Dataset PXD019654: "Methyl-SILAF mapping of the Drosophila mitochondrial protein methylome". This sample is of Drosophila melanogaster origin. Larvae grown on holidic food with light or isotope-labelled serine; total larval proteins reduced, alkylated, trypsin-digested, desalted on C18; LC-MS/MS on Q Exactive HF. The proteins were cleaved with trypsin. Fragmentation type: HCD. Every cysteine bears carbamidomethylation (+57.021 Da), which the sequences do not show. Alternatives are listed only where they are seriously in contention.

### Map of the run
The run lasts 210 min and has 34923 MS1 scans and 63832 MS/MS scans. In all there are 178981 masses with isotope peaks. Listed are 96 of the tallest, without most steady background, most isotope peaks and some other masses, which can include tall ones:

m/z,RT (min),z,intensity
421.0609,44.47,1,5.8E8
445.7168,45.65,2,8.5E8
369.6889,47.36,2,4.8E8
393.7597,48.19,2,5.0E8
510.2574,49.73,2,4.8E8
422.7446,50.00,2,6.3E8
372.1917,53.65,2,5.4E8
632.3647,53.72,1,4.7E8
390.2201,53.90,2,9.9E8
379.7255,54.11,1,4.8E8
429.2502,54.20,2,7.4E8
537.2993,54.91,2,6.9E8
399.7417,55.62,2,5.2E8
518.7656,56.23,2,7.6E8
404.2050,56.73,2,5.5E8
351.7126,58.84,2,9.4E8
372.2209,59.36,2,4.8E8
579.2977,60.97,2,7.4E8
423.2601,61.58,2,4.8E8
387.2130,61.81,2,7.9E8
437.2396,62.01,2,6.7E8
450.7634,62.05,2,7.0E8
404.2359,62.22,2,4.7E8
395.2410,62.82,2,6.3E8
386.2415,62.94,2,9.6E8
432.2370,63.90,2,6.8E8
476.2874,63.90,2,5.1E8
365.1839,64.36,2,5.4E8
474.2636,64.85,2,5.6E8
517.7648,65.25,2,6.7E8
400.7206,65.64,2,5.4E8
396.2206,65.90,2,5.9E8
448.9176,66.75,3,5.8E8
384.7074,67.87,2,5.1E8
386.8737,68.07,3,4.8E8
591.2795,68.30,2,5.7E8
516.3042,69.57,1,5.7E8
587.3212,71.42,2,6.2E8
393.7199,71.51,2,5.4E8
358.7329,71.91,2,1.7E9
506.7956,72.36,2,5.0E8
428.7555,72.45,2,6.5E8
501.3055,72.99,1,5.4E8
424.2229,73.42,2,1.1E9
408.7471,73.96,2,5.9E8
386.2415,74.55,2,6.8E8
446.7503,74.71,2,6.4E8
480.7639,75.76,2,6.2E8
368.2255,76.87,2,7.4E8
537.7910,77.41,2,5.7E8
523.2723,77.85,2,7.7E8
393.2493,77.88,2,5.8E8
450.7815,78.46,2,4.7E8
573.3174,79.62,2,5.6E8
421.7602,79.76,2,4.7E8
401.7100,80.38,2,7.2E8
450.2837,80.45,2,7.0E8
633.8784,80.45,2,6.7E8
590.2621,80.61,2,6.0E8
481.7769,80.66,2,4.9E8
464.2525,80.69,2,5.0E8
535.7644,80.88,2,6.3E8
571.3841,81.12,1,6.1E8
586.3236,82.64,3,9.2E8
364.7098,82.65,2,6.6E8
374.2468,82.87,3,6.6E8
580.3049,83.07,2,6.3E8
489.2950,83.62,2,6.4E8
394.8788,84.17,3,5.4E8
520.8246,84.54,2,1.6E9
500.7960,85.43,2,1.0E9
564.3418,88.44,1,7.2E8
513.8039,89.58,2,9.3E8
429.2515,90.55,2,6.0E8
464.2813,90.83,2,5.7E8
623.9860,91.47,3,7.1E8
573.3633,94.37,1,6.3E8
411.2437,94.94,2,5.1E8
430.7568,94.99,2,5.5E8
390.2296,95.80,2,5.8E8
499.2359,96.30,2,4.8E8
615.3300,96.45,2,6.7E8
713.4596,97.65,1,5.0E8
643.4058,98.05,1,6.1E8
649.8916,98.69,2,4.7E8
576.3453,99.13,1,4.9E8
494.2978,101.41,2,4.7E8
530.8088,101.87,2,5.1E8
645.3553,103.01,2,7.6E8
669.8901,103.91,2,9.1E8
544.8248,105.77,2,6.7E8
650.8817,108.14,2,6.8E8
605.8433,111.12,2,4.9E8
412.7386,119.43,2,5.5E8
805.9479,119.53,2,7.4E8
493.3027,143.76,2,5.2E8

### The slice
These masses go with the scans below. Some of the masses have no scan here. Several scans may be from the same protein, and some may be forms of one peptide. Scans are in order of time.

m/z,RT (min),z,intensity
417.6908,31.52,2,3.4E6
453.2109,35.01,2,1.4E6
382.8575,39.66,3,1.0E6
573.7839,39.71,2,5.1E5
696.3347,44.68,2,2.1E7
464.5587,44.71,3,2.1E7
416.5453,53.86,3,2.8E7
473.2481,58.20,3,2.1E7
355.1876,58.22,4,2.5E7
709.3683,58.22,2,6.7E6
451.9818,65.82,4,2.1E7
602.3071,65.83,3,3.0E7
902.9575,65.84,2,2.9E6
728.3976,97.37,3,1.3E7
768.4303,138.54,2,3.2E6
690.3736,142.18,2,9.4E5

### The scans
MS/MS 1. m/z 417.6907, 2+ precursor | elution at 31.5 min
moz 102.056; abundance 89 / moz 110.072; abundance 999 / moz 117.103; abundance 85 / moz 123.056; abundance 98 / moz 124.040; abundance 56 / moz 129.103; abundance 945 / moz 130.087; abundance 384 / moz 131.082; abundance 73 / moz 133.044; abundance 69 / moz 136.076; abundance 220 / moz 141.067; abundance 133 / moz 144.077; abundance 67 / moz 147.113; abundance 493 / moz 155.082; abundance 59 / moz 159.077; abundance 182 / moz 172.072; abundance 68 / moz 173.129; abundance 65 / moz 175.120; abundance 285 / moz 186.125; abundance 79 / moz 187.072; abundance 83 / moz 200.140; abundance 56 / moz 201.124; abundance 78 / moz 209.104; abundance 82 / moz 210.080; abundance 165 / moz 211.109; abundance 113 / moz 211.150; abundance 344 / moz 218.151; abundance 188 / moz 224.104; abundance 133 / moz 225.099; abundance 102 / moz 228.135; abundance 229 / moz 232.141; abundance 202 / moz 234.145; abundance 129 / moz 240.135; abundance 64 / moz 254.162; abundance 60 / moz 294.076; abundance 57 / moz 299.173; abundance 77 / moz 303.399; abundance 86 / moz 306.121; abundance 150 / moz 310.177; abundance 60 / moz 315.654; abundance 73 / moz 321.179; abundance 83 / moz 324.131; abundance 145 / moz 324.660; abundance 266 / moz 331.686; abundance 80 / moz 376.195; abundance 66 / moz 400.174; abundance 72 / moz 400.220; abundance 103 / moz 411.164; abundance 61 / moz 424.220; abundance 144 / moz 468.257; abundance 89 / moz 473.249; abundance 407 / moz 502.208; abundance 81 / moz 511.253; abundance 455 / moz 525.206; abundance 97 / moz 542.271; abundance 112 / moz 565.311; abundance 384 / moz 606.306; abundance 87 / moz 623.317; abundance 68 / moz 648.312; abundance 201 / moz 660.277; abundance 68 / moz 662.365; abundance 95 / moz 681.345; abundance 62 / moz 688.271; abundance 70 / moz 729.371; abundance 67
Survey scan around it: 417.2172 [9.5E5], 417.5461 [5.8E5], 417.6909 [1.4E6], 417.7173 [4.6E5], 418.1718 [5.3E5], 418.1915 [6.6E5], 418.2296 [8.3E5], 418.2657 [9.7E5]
Interpreted peaks: 147.113 = y(1) +K | 310.177 = y(2) +Y | 424.220 = y(4) +GG | 511.253 = y(5) +S | 648.312 = y(6) +H | 324.660 = y(6)++ | 187.072 = b(2) +GE | 324.131 = b(3) +H | 411.164 = b(4) +S | 525.206 = b(6) +GG | 688.271 = b(7) +Y | 129.103 = y(1)-H2O | 130.087 = y(1)-NH3 | 315.654 = y(6)-H2O++ | 306.121 = b(3)-H2O | 159.077 = a(2) | 660.277 = a(7) | 102.056 = Imm-E | 110.072 = Imm-H | 136.076 = Imm-Y
Top candidate: GEHSGGYK - 0.98
Source protein: Levy, isoform A (levy, Q9W1N3)

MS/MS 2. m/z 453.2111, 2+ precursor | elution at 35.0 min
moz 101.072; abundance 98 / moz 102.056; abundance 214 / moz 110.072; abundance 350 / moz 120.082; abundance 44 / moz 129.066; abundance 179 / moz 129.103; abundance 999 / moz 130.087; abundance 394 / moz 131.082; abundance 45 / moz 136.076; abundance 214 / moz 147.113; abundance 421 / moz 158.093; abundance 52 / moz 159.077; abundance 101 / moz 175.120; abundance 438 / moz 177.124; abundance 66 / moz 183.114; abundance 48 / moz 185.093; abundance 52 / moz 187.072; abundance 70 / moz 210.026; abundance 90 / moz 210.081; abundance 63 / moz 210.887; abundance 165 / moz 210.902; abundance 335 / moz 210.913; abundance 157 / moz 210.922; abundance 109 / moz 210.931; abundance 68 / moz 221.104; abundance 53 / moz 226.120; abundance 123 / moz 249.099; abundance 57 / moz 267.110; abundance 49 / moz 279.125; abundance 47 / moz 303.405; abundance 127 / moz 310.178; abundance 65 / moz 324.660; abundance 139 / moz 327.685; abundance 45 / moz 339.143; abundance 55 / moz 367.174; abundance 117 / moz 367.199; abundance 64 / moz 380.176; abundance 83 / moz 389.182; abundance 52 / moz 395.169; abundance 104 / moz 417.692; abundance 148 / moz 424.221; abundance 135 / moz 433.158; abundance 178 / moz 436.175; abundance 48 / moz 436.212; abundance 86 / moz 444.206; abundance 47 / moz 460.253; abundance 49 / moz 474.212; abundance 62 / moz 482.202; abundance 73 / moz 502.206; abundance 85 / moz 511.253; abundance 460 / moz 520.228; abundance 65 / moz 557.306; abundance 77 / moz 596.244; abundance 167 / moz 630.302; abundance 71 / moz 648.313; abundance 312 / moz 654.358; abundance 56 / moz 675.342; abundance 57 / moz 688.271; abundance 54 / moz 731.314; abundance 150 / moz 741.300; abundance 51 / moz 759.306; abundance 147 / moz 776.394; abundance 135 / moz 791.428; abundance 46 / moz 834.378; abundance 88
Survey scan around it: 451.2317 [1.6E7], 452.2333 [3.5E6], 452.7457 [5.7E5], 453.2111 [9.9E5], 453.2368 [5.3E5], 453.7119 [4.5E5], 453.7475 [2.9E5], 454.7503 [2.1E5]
Compared with scan 1, the neutral mass is about 71.04 Da heavier. Shared peaks include scan 1's y(1), y(2), y(4), y(5), y(6) and y(6)++. Moved by the same mass: that scan's b(3) to 395.169 (b(4) here), b(4) to 482.202 (b(5) here), b(6) to 596.244 (b(7) here), b(7) to 759.306 (b(8) here).
Interpreted peaks: 147.113 = y(1) +K | 310.178 = y(2) +Y | 367.199 = y(3) +G | 424.221 = y(4) +G | 511.253 = y(5) +S | 648.313 = y(6) +H | 324.660 = y(6)++ | 389.182 = y(7)++ +E | 834.378 = y(8) +G | 417.692 = y(8)++ | 129.066 = b(2) +AG | 395.169 = b(4) +EH | 482.202 = b(5) +S | 596.244 = b(7) +GG | 759.306 = b(8) +Y | 129.103 = y(1)-H2O | 130.087 = y(1)-NH3 | 630.302 = y(6)-H2O | 380.176 = y(7)-H2O++ | 741.300 = b(8)-H2O | 101.072 = a(2) | 367.174 = a(4) | 731.314 = a(8) | 444.206 = precursor-H2O++ | 159.077 = internal GE-CO | 187.072 = internal GE | 249.099 = internal EH-H2O | 267.110 = internal EH | 339.143 = internal HSGG | 102.056 = Imm-E | 110.072 = Imm-H | 136.076 = Imm-Y
Top candidate: AGEHSGGYK - 0.99
Source protein: Levy, isoform A (levy, Q9W1N3)

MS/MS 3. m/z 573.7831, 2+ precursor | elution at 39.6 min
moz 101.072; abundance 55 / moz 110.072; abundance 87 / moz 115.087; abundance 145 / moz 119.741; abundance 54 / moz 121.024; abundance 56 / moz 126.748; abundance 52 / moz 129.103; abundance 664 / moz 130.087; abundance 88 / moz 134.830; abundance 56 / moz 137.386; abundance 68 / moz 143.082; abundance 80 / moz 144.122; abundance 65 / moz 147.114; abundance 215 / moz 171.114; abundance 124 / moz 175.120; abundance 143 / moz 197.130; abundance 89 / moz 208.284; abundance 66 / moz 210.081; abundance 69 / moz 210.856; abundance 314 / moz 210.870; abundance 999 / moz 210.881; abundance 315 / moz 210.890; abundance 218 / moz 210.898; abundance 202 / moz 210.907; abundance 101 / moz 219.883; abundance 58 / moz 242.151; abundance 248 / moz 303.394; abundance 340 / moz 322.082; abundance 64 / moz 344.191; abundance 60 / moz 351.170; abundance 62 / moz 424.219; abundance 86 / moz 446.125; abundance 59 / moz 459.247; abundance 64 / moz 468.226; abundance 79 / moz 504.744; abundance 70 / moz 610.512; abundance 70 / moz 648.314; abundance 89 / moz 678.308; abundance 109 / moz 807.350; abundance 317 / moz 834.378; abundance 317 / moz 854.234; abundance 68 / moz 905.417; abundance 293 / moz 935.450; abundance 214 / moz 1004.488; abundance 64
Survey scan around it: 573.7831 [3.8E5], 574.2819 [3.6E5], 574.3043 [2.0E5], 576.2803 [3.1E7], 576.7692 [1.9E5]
Relative to scan 2, the neutral mass is about 241.14 Da heavier. Shared peaks include that scan's y(1), y(4), y(6) and y(8).
Interpreted peaks: 147.114 = y(1) +K | 424.219 = y(4) +GGY | 648.314 = y(6) +HS | 834.378 = y(8) +GE | 905.417 = y(9) +A | 1004.488 = y(10) +V | 143.082 = b(2) +AA | 242.151 = b(3) +V | 129.103 = y(1)-H2O | 130.087 = y(1)-NH3 | 115.087 = a(2) | 110.072 = Imm-H
Top candidate: AAVAGEHSGGYK - 0.99
Source protein: Levy, isoform A (levy, Q9W1N3)

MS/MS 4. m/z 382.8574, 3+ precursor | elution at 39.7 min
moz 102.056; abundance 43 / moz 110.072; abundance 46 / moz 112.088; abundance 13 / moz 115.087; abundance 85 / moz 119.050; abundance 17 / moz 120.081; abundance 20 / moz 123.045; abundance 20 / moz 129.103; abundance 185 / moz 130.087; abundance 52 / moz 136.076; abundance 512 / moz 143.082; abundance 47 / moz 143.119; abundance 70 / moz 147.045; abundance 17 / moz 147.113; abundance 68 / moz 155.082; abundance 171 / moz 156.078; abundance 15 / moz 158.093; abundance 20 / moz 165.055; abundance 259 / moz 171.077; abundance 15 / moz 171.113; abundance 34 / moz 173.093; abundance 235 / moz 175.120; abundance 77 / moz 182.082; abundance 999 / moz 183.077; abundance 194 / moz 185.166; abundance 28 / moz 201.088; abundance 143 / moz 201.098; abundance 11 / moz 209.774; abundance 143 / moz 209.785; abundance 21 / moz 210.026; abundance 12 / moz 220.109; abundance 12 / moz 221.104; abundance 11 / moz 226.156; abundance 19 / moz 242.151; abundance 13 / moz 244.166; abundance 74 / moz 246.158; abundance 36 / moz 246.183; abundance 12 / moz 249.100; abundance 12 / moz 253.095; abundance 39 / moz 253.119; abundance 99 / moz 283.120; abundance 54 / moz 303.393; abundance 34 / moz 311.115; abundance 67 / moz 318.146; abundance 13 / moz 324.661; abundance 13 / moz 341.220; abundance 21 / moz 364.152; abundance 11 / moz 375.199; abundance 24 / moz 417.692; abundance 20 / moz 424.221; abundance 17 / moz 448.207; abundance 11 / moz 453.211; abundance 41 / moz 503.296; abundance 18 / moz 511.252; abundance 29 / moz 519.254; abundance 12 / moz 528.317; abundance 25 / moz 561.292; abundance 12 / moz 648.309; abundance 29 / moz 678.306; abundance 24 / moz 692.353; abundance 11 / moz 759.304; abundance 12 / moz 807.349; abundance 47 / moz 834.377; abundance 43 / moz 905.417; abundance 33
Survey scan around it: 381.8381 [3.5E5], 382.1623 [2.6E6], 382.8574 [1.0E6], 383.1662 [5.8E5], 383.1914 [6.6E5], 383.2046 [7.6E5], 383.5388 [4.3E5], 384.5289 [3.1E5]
The same neutral mass as scan 3, in a different charge state and at about the same time. Recurring here: scan 3's b(2), b(3), y(1), y(4), y(6), y(8) and y(9).
Interpreted peaks: 147.113 = y(1) +K | 424.221 = y(4) +GGY | 511.252 = y(5) +S | 648.309 = y(6) +H | 324.661 = y(6)++ | 834.377 = y(8) +GE | 417.692 = y(8)++ | 905.417 = y(9) +A | 453.211 = y(9)++ | 143.082 = b(2) +AA | 242.151 = b(3) +V | 129.103 = y(1)-H2O | 130.087 = y(1)-NH3 | 115.087 = a(2) | 102.056 = Imm-E | 110.072 = Imm-H | 136.076 = Imm-Y
Top candidate: AAVAGEHSGGYK - 0.95
Source protein: Levy, isoform A (levy, Q9W1N3)

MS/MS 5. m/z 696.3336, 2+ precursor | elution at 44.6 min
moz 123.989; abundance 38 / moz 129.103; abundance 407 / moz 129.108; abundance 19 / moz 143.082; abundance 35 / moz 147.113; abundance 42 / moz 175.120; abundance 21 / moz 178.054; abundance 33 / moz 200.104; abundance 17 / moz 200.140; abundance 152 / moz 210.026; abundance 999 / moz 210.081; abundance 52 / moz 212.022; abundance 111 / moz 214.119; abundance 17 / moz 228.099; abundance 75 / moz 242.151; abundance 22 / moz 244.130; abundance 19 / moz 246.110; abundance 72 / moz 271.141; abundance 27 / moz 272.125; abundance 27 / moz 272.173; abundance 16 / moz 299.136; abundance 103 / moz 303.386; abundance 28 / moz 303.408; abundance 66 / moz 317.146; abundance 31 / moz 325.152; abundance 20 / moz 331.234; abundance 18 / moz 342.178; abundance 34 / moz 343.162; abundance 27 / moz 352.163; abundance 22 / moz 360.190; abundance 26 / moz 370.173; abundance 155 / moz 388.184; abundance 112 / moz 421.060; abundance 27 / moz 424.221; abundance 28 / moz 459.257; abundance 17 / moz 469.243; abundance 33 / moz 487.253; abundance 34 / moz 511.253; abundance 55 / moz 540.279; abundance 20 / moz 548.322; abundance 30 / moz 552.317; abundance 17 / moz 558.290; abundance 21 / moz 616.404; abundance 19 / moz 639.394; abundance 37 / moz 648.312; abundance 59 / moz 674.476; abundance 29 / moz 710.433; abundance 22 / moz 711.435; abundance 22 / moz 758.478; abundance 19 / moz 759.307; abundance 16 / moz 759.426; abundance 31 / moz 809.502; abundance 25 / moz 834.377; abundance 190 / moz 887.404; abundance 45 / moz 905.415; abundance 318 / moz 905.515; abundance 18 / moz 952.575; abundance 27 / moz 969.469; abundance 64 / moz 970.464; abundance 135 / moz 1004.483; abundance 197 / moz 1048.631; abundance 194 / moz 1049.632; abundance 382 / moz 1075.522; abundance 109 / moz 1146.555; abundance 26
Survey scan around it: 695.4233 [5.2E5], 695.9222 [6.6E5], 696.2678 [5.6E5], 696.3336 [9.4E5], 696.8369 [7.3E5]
Compared with scan 3, this peptide measures about 245.10 Da heavier. The peaks in common include that scan's y(1), y(4), y(6), y(8), y(9) and y(10). Shifted by that mass: scan 3's b(2) to 388.184 (b(5) here), b(3) to 487.253 (b(6) here).
Interpreted peaks: 147.113 = y(1) +K | 424.221 = y(4) +GGY | 511.253 = y(5) +S | 648.312 = y(6) +H | 834.377 = y(8) +GE | 905.415 = y(9) +A | 1004.483 = y(10) +V | 1075.522 = y(11) +A | 1146.555 = y(12) +A | 246.110 = b(3) +SGT | 317.146 = b(4) +A | 388.184 = b(5) +A | 487.253 = b(6) +V | 558.290 = b(7) +A | 129.103 = y(1)-H2O | 887.404 = y(9)-H2O | 228.099 = b(3)-H2O | 299.136 = b(4)-H2O | 370.173 = b(5)-H2O | 469.243 = b(6)-H2O | 540.279 = b(7)-H2O | 360.190 = a(5) | 459.257 = a(6) | 242.151 = internal AAV | 244.130 = internal TAA
Top candidate: SGTAAVAGEHSGGYK - 0.99
Source protein: Levy, isoform A (levy, Q9W1N3)

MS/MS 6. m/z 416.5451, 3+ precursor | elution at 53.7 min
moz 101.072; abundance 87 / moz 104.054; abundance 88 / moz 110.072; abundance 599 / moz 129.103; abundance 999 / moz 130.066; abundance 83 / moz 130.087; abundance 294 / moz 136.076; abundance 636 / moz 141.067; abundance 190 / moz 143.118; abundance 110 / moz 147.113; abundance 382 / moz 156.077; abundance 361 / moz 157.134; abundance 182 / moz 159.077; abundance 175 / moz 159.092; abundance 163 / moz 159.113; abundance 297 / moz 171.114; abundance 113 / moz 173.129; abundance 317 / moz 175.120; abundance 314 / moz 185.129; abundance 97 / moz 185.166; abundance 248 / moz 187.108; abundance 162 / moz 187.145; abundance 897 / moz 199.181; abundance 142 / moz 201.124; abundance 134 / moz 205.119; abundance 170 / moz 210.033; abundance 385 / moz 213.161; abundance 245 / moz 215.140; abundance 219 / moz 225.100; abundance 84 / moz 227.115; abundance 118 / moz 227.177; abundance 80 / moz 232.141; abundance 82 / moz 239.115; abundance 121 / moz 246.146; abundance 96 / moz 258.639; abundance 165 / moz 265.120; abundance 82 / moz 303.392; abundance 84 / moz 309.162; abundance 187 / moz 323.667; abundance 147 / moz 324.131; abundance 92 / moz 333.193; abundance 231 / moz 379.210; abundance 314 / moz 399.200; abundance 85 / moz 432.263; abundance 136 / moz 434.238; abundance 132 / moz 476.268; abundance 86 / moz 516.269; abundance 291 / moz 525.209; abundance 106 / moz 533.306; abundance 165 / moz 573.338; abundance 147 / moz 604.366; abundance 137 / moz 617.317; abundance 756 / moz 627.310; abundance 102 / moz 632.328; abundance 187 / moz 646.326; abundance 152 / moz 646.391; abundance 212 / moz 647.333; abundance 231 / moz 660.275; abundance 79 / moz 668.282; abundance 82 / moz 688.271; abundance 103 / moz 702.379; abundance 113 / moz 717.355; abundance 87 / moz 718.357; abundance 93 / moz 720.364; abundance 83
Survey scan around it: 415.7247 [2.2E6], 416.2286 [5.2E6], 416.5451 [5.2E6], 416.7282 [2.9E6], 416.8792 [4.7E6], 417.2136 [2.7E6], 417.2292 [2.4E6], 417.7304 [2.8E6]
Compared with scan 1, this peptide measures about 413.25 Da heavier. Shared peaks include that scan's b(3), b(6), b(7) and y(1).
Interpreted peaks: 147.113 = y(1) +K | 333.193 = y(2) +W | 432.263 = y(3) +V | 324.131 = b(3) +GEH | 525.209 = b(6) +SGG | 688.271 = b(7) +Y | 129.103 = y(1)-H2O | 130.087 = y(1)-NH3 | 159.077 = a(2) | 660.275 = a(7) | 110.072 = Imm-H | 136.076 = Imm-Y | 159.092 = Imm-W
Top candidate: GEHSGGYKVWK - 0.90
Source protein: Levy, isoform A (levy, Q9W1N3)

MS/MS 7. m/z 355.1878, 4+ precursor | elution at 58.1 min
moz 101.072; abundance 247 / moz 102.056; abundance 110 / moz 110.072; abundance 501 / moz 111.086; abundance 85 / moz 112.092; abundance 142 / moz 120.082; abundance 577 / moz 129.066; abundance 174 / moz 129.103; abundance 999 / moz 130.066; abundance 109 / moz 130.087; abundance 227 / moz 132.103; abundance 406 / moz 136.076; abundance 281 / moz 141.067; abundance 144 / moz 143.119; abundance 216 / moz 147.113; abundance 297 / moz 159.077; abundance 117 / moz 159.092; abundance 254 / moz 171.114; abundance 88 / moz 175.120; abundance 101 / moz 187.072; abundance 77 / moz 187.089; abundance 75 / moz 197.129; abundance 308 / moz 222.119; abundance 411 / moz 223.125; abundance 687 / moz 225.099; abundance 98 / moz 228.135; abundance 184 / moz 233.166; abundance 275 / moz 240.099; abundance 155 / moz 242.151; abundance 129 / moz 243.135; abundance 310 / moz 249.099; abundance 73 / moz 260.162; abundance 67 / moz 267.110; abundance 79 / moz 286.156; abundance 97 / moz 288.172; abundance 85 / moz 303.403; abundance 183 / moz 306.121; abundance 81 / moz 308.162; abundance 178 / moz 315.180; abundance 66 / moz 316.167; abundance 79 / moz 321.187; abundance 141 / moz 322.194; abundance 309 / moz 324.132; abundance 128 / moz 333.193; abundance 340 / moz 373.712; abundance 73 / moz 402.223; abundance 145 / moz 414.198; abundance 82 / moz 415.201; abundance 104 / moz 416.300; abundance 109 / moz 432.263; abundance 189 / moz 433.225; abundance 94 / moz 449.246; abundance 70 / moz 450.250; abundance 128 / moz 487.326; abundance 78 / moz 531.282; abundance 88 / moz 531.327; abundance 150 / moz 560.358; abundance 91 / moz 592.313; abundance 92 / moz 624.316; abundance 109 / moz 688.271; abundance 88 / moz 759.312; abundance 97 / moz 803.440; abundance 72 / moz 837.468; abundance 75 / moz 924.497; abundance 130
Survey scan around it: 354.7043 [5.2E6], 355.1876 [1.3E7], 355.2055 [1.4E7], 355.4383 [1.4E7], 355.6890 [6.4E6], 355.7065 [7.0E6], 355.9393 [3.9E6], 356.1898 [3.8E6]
Compared with scan 6, this peptide measures about 170.11 Da heavier. Recurring here: that scan's y(1), y(2) and y(3).
Interpreted peaks: 147.113 = y(1) +K | 333.193 = y(2) +W | 432.263 = y(3) +V | 560.358 = y(4) +K | 837.468 = y(7) +GGY | 924.497 = y(8) +S | 531.282 = y(9)++ +H | 624.316 = y(11)++ +GE | 171.114 = b(2) +VA | 228.135 = b(3) +G | 129.103 = y(1)-H2O | 130.087 = y(1)-NH3 | 316.167 = y(2)-NH3 | 143.119 = a(2) | 306.121 = internal GEH-H2O | 324.132 = internal GEH | 102.056 = Imm-E | 110.072 = Imm-H | 136.076 = Imm-Y | 159.092 = Imm-W
Top candidate: VAGEHSGGYKVWK - 0.99
Source protein: Levy, isoform A (levy, Q9W1N3)

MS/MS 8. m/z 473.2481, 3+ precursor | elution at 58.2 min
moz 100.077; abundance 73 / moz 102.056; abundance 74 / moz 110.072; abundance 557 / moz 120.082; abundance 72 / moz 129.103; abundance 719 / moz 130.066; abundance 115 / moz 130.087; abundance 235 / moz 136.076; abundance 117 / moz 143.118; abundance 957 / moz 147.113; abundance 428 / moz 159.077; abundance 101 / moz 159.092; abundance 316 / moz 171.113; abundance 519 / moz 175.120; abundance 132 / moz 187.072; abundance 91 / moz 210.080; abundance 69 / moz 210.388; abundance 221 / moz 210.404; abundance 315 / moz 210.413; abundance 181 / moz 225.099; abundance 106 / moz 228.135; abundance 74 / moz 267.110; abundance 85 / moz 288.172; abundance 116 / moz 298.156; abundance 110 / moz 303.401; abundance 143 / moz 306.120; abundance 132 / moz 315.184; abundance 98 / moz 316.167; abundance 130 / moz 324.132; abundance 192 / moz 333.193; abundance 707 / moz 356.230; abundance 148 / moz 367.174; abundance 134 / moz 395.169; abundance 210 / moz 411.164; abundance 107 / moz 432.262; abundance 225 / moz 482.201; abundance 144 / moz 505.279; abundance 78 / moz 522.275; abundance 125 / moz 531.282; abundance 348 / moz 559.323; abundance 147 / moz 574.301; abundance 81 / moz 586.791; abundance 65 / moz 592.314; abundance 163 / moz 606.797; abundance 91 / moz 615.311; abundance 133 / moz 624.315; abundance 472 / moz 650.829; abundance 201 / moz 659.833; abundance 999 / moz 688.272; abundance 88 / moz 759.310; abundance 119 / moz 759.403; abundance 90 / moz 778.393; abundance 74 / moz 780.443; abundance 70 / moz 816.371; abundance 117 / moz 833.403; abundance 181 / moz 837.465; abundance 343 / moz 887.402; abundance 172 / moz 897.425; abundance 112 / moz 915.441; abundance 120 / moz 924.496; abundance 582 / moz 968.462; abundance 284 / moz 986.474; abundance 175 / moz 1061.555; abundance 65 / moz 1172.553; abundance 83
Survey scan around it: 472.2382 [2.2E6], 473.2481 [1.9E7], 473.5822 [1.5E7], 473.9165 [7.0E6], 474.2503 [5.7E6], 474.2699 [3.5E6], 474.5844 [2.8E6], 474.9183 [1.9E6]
The same neutral mass as scan 7, in a different charge state and at about the same time. Shared peaks include that scan's b(3), y(1), y(2), y(3), y(7), y(8), y(9)++ and y(11)++.
Interpreted peaks: 147.113 = y(1) +K | 333.193 = y(2) +W | 432.262 = y(3) +V | 780.443 = y(6) +GYK | 837.465 = y(7) +G | 924.496 = y(8) +S | 1061.555 = y(9) +H | 531.282 = y(9)++ | 624.315 = y(11)++ +GE | 659.833 = y(12)++ +A | 171.113 = b(2) +VA | 228.135 = b(3) +G | 986.474 = b(10) | 129.103 = y(1)-H2O | 130.087 = y(1)-NH3 | 315.184 = y(2)-H2O | 316.167 = y(2)-NH3 | 522.275 = y(9)-H2O++ | 615.311 = y(11)-H2O++ | 650.829 = y(12)-H2O++ | 968.462 = b(10)-H2O | 143.118 = a(2) | 159.077 = internal GE-CO | 187.072 = internal GE | 225.099 = internal HS | 267.110 = internal EH | 306.120 = internal GEH-H2O | 324.132 = internal GEH | 395.169 = internal AGEH | 411.164 = internal GEHS | 102.056 = Imm-E | 110.072 = Imm-H | 136.076 = Imm-Y | 159.092 = Imm-W
Top candidate: VAGEHSGGYKVWK - 0.99
Source protein: Levy, isoform A (levy, Q9W1N3)

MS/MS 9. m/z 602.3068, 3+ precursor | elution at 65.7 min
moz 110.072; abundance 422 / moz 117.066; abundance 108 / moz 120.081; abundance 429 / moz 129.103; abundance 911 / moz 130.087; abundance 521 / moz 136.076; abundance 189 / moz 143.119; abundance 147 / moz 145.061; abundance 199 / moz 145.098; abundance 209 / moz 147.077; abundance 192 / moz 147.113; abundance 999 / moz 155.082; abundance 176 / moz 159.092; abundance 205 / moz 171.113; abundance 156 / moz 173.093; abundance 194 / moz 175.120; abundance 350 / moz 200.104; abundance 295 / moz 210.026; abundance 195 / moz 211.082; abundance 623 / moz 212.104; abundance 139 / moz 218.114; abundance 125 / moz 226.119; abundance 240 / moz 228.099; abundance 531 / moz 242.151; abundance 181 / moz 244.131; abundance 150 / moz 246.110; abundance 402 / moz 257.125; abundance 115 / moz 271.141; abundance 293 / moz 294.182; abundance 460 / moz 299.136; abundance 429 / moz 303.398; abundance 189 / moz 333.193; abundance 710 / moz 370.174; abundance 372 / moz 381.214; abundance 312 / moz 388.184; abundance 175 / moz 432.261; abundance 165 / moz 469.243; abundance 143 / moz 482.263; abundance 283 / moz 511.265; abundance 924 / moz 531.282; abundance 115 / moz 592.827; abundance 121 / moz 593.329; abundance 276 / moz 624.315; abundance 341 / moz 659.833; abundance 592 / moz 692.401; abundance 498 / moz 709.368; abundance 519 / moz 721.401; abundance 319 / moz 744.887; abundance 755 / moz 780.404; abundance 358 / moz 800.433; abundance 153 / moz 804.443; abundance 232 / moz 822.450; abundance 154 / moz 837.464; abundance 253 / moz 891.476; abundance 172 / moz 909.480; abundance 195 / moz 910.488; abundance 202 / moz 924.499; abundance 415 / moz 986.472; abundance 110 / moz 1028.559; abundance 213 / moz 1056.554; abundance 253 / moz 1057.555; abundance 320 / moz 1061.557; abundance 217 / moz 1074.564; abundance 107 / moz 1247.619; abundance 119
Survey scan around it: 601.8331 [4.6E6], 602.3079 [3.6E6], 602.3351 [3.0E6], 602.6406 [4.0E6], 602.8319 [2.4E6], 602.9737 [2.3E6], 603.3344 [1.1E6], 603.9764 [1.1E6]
Compared with scan 8, this peptide measures about 387.18 Da heavier. Recurring here: that scan's y(2), y(3), y(7), y(8), y(9), y(9)++, y(11)++ and y(12)++.
Interpreted peaks: 147.113 = y(1) +K | 333.193 = y(2) +W | 432.261 = y(3) +V | 837.464 = y(7) | 924.499 = y(8) +S | 1061.557 = y(9) +H | 531.282 = y(9)++ | 1247.619 = y(11) +GE | 624.315 = y(11)++ | 659.833 = y(12)++ +A | 709.368 = y(13)++ +V | 744.887 = y(14)++ +A | 780.404 = y(15)++ +A | 145.061 = b(2) +SG | 246.110 = b(3) +T | 388.184 = b(5) +AA | 129.103 = y(1)-H2O | 130.087 = y(1)-NH3 | 228.099 = b(3)-H2O | 299.136 = b(4)-H2O | 370.174 = b(5)-H2O | 469.243 = b(6)-H2O | 117.066 = a(2) | 218.114 = a(3) | 143.119 = internal AV-CO | 145.098 = internal TA-CO | 155.082 = internal TA-H2O | 171.113 = internal AV | 173.093 = internal TA | 226.119 = internal TAA-H2O | 242.151 = internal AAV | 244.131 = internal TAA | 110.072 = Imm-H | 136.076 = Imm-Y | 159.092 = Imm-W
Top candidate: SGTAAVAGEHSGGYKVWK - 0.99
Source protein: Levy, isoform A (levy, Q9W1N3)

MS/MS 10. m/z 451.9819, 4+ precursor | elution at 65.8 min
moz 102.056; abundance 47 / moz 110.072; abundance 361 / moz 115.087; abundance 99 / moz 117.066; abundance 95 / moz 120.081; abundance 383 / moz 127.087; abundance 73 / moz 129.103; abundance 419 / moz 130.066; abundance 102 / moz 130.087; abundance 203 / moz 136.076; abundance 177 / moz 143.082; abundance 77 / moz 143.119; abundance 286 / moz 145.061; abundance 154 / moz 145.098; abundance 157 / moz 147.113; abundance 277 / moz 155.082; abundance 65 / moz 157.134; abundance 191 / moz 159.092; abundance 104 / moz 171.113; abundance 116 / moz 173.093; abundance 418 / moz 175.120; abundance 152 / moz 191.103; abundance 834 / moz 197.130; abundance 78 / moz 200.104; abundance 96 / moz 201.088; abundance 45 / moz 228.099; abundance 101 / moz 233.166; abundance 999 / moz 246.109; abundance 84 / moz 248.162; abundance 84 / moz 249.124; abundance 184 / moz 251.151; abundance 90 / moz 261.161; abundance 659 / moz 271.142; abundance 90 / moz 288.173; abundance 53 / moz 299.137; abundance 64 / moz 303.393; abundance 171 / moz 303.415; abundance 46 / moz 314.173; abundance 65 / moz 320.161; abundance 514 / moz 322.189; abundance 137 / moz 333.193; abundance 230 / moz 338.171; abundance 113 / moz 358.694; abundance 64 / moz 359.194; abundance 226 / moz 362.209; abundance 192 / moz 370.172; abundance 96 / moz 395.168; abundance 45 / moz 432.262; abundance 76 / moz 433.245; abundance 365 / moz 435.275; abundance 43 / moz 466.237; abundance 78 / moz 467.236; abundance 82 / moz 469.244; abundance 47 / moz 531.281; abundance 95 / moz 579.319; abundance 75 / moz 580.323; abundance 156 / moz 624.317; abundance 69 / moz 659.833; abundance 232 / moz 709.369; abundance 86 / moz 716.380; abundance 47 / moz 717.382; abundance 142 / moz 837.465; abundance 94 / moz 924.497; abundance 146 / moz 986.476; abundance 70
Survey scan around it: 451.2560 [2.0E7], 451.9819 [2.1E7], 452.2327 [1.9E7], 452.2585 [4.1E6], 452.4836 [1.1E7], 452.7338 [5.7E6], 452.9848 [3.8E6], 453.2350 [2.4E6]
The same neutral mass as scan 9, at another charge and at about the same time. Recurring here: scan 9's y(2), y(3), y(7), y(8), y(9)++, y(11)++, y(12)++ and y(13)++.
Interpreted peaks: 147.113 = y(1) +K | 333.193 = y(2) +W | 432.262 = y(3) +V | 837.465 = y(7) | 924.497 = y(8) +S | 531.281 = y(9)++ +H | 624.317 = y(11)++ +GE | 659.833 = y(12)++ +A | 709.369 = y(13)++ +V | 145.061 = b(2) +SG | 246.109 = b(3) +T | 129.103 = y(1)-H2O | 130.087 = y(1)-NH3 | 228.099 = b(3)-H2O | 299.137 = b(4)-H2O | 370.172 = b(5)-H2O | 469.244 = b(6)-H2O | 117.066 = a(2) | 395.168 = internal AGEH | 102.056 = Imm-E | 110.072 = Imm-H | 136.076 = Imm-Y | 159.092 = Imm-W
Top candidate: SGTAAVAGEHSGGYKVWK - 0.99
Source protein: Levy, isoform A (levy, Q9W1N3)

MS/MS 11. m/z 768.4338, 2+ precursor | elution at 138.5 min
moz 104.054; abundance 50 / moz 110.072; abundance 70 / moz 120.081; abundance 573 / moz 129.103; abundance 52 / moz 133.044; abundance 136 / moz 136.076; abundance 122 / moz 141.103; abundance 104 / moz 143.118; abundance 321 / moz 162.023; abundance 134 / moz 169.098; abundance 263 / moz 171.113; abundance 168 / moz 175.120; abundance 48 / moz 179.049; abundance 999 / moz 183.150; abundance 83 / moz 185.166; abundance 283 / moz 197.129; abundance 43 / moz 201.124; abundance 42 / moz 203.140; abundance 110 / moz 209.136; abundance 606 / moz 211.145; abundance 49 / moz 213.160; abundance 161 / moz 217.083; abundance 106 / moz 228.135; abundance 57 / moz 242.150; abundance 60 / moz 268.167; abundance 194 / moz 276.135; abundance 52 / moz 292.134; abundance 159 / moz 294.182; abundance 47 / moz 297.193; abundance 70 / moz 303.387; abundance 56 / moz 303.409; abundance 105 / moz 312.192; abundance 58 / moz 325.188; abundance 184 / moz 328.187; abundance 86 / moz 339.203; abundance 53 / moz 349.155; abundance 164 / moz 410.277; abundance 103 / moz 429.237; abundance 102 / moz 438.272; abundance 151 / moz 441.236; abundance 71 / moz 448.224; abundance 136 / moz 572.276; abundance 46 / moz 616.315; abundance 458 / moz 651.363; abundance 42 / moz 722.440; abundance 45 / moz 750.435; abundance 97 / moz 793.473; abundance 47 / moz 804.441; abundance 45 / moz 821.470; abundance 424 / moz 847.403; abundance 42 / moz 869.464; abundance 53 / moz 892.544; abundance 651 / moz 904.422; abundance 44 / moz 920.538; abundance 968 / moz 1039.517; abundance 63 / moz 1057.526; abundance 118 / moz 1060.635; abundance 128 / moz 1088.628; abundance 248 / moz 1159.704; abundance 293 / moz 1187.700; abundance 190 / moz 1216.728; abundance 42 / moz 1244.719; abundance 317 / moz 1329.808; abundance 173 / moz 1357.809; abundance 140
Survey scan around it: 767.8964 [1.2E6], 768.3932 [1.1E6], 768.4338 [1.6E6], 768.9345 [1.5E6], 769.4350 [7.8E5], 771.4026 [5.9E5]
Interpreted peaks: 179.049 = y(1) +C | 292.134 = y(2) +L | 349.155 = y(3) +G | 448.224 = y(4) +V | 616.315 = y(6) +PA | 651.363 = b(5) | 750.435 = b(6) +V | 821.470 = b(7) +A | 920.538 = b(8) +V | 1088.628 = b(10) +PA | 1187.700 = b(11) +V | 1244.719 = b(12) +G | 1357.809 = b(13) +L | 804.441 = b(7)-NH3 | 722.440 = a(6) | 793.473 = a(7) | 892.544 = a(8) | 1060.635 = a(10) | 1159.704 = a(11) | 1216.728 = a(12) | 1329.808 = a(13) | 141.103 = internal PA-CO | 143.118 = internal VA-CO | 169.098 = internal PA | 171.113 = internal VA | 197.129 = internal VP | 201.124 = internal LS | 228.135 = internal AVG | 268.167 = internal AVP | 325.188 = internal PAVG | 339.203 = internal AVPA | 438.272 = internal PAVGL | 120.081 = Imm-F | 133.044 = Imm-C(cam)
Top candidate: RLSFFVAVPAVGLC - 0.90
Source protein: Levy, isoform A (levy, Q9W1N3)

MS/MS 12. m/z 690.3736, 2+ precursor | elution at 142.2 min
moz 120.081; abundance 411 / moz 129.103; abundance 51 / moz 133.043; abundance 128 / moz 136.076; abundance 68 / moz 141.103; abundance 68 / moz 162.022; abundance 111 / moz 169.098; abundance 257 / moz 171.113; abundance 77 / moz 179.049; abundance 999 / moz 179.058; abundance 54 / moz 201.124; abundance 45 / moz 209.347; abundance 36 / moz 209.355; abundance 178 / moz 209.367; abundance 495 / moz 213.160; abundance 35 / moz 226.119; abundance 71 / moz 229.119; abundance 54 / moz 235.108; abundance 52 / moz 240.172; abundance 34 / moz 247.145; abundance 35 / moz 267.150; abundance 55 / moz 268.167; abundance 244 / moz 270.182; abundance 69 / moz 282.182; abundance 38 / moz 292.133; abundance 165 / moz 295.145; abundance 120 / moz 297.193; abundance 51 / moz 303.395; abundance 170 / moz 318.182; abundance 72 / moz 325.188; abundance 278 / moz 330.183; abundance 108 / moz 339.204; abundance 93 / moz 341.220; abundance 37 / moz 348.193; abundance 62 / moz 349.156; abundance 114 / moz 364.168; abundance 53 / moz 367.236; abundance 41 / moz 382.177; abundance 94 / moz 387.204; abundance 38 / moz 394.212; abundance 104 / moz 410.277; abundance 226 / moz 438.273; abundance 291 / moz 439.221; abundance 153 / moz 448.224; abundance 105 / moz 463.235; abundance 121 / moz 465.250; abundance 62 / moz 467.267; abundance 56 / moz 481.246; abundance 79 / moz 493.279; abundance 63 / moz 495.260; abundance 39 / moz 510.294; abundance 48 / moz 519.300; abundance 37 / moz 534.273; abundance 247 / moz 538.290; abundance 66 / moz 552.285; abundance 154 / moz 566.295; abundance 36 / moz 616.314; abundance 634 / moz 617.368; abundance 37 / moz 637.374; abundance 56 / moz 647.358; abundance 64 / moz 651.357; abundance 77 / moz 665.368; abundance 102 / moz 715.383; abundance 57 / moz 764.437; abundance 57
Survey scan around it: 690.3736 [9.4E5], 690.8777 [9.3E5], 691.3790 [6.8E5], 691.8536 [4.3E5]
Relative to scan 11, this peptide measures about 156.12 Da lighter. The peaks in common include scan 11's y(1), y(2), y(3), y(4) and y(6).
Interpreted peaks: 179.049 = y(1) +C | 292.133 = y(2) +L | 349.156 = y(3) +G | 448.224 = y(4) +V | 616.314 = y(6) +PA | 715.383 = y(7) +V | 201.124 = b(2) +LS | 348.193 = b(3) +F | 495.260 = b(4) +F | 665.368 = b(6) +VA | 764.437 = b(7) +V | 330.183 = b(3)-H2O | 647.358 = b(6)-H2O | 467.267 = a(4) | 637.374 = a(6) | 268.167 = internal AVP | 270.182 = internal VAV | 318.182 = internal FVA | 325.188 = internal PAVG | 339.204 = internal AVPA | 341.220 = internal AVGL | 364.168 = internal SFF-H2O | 367.236 = internal VAVP | 382.177 = internal SFF | 394.212 = internal FFV | 438.273 = internal PAVGL | 465.250 = internal FFVA | 481.246 = internal SFFV | 120.081 = Imm-F | 133.043 = Imm-C(cam)
Top candidate: LSFFVAVPAVGLC - 0.99
Source protein: Levy, isoform A (levy, Q9W1N3)

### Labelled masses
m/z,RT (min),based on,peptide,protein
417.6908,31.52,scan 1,GEHSGGYK,levy
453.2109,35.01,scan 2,AGEHSGGYK,levy
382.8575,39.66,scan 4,AAVAGEHSGGYK,levy
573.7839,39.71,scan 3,AAVAGEHSGGYK,levy
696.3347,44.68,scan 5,SGTAAVAGEHSGGYK,levy
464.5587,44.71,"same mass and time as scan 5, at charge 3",SGTAAVAGEHSGGYK,levy
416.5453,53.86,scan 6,GEHSGGYKVWK,levy
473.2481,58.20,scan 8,VAGEHSGGYKVWK,levy
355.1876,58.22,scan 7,VAGEHSGGYKVWK,levy
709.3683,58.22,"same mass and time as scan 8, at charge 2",VAGEHSGGYKVWK,levy
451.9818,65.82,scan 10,SGTAAVAGEHSGGYKVWK,levy
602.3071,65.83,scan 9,SGTAAVAGEHSGGYKVWK,levy
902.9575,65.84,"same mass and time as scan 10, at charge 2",SGTAAVAGEHSGGYKVWK,levy
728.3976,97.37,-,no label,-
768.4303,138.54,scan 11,RLSFFVAVPAVGLC,levy
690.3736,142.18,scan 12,LSFFVAVPAVGLC,levy

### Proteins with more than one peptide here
- Scans 1, 2, 3, 4, 5, 6, 7, 8, 9, 10, 11 and 12: 9 peptides of Levy, isoform A (levy, Q9W1N3). These scans cover residues 22-53 of its 109 residues.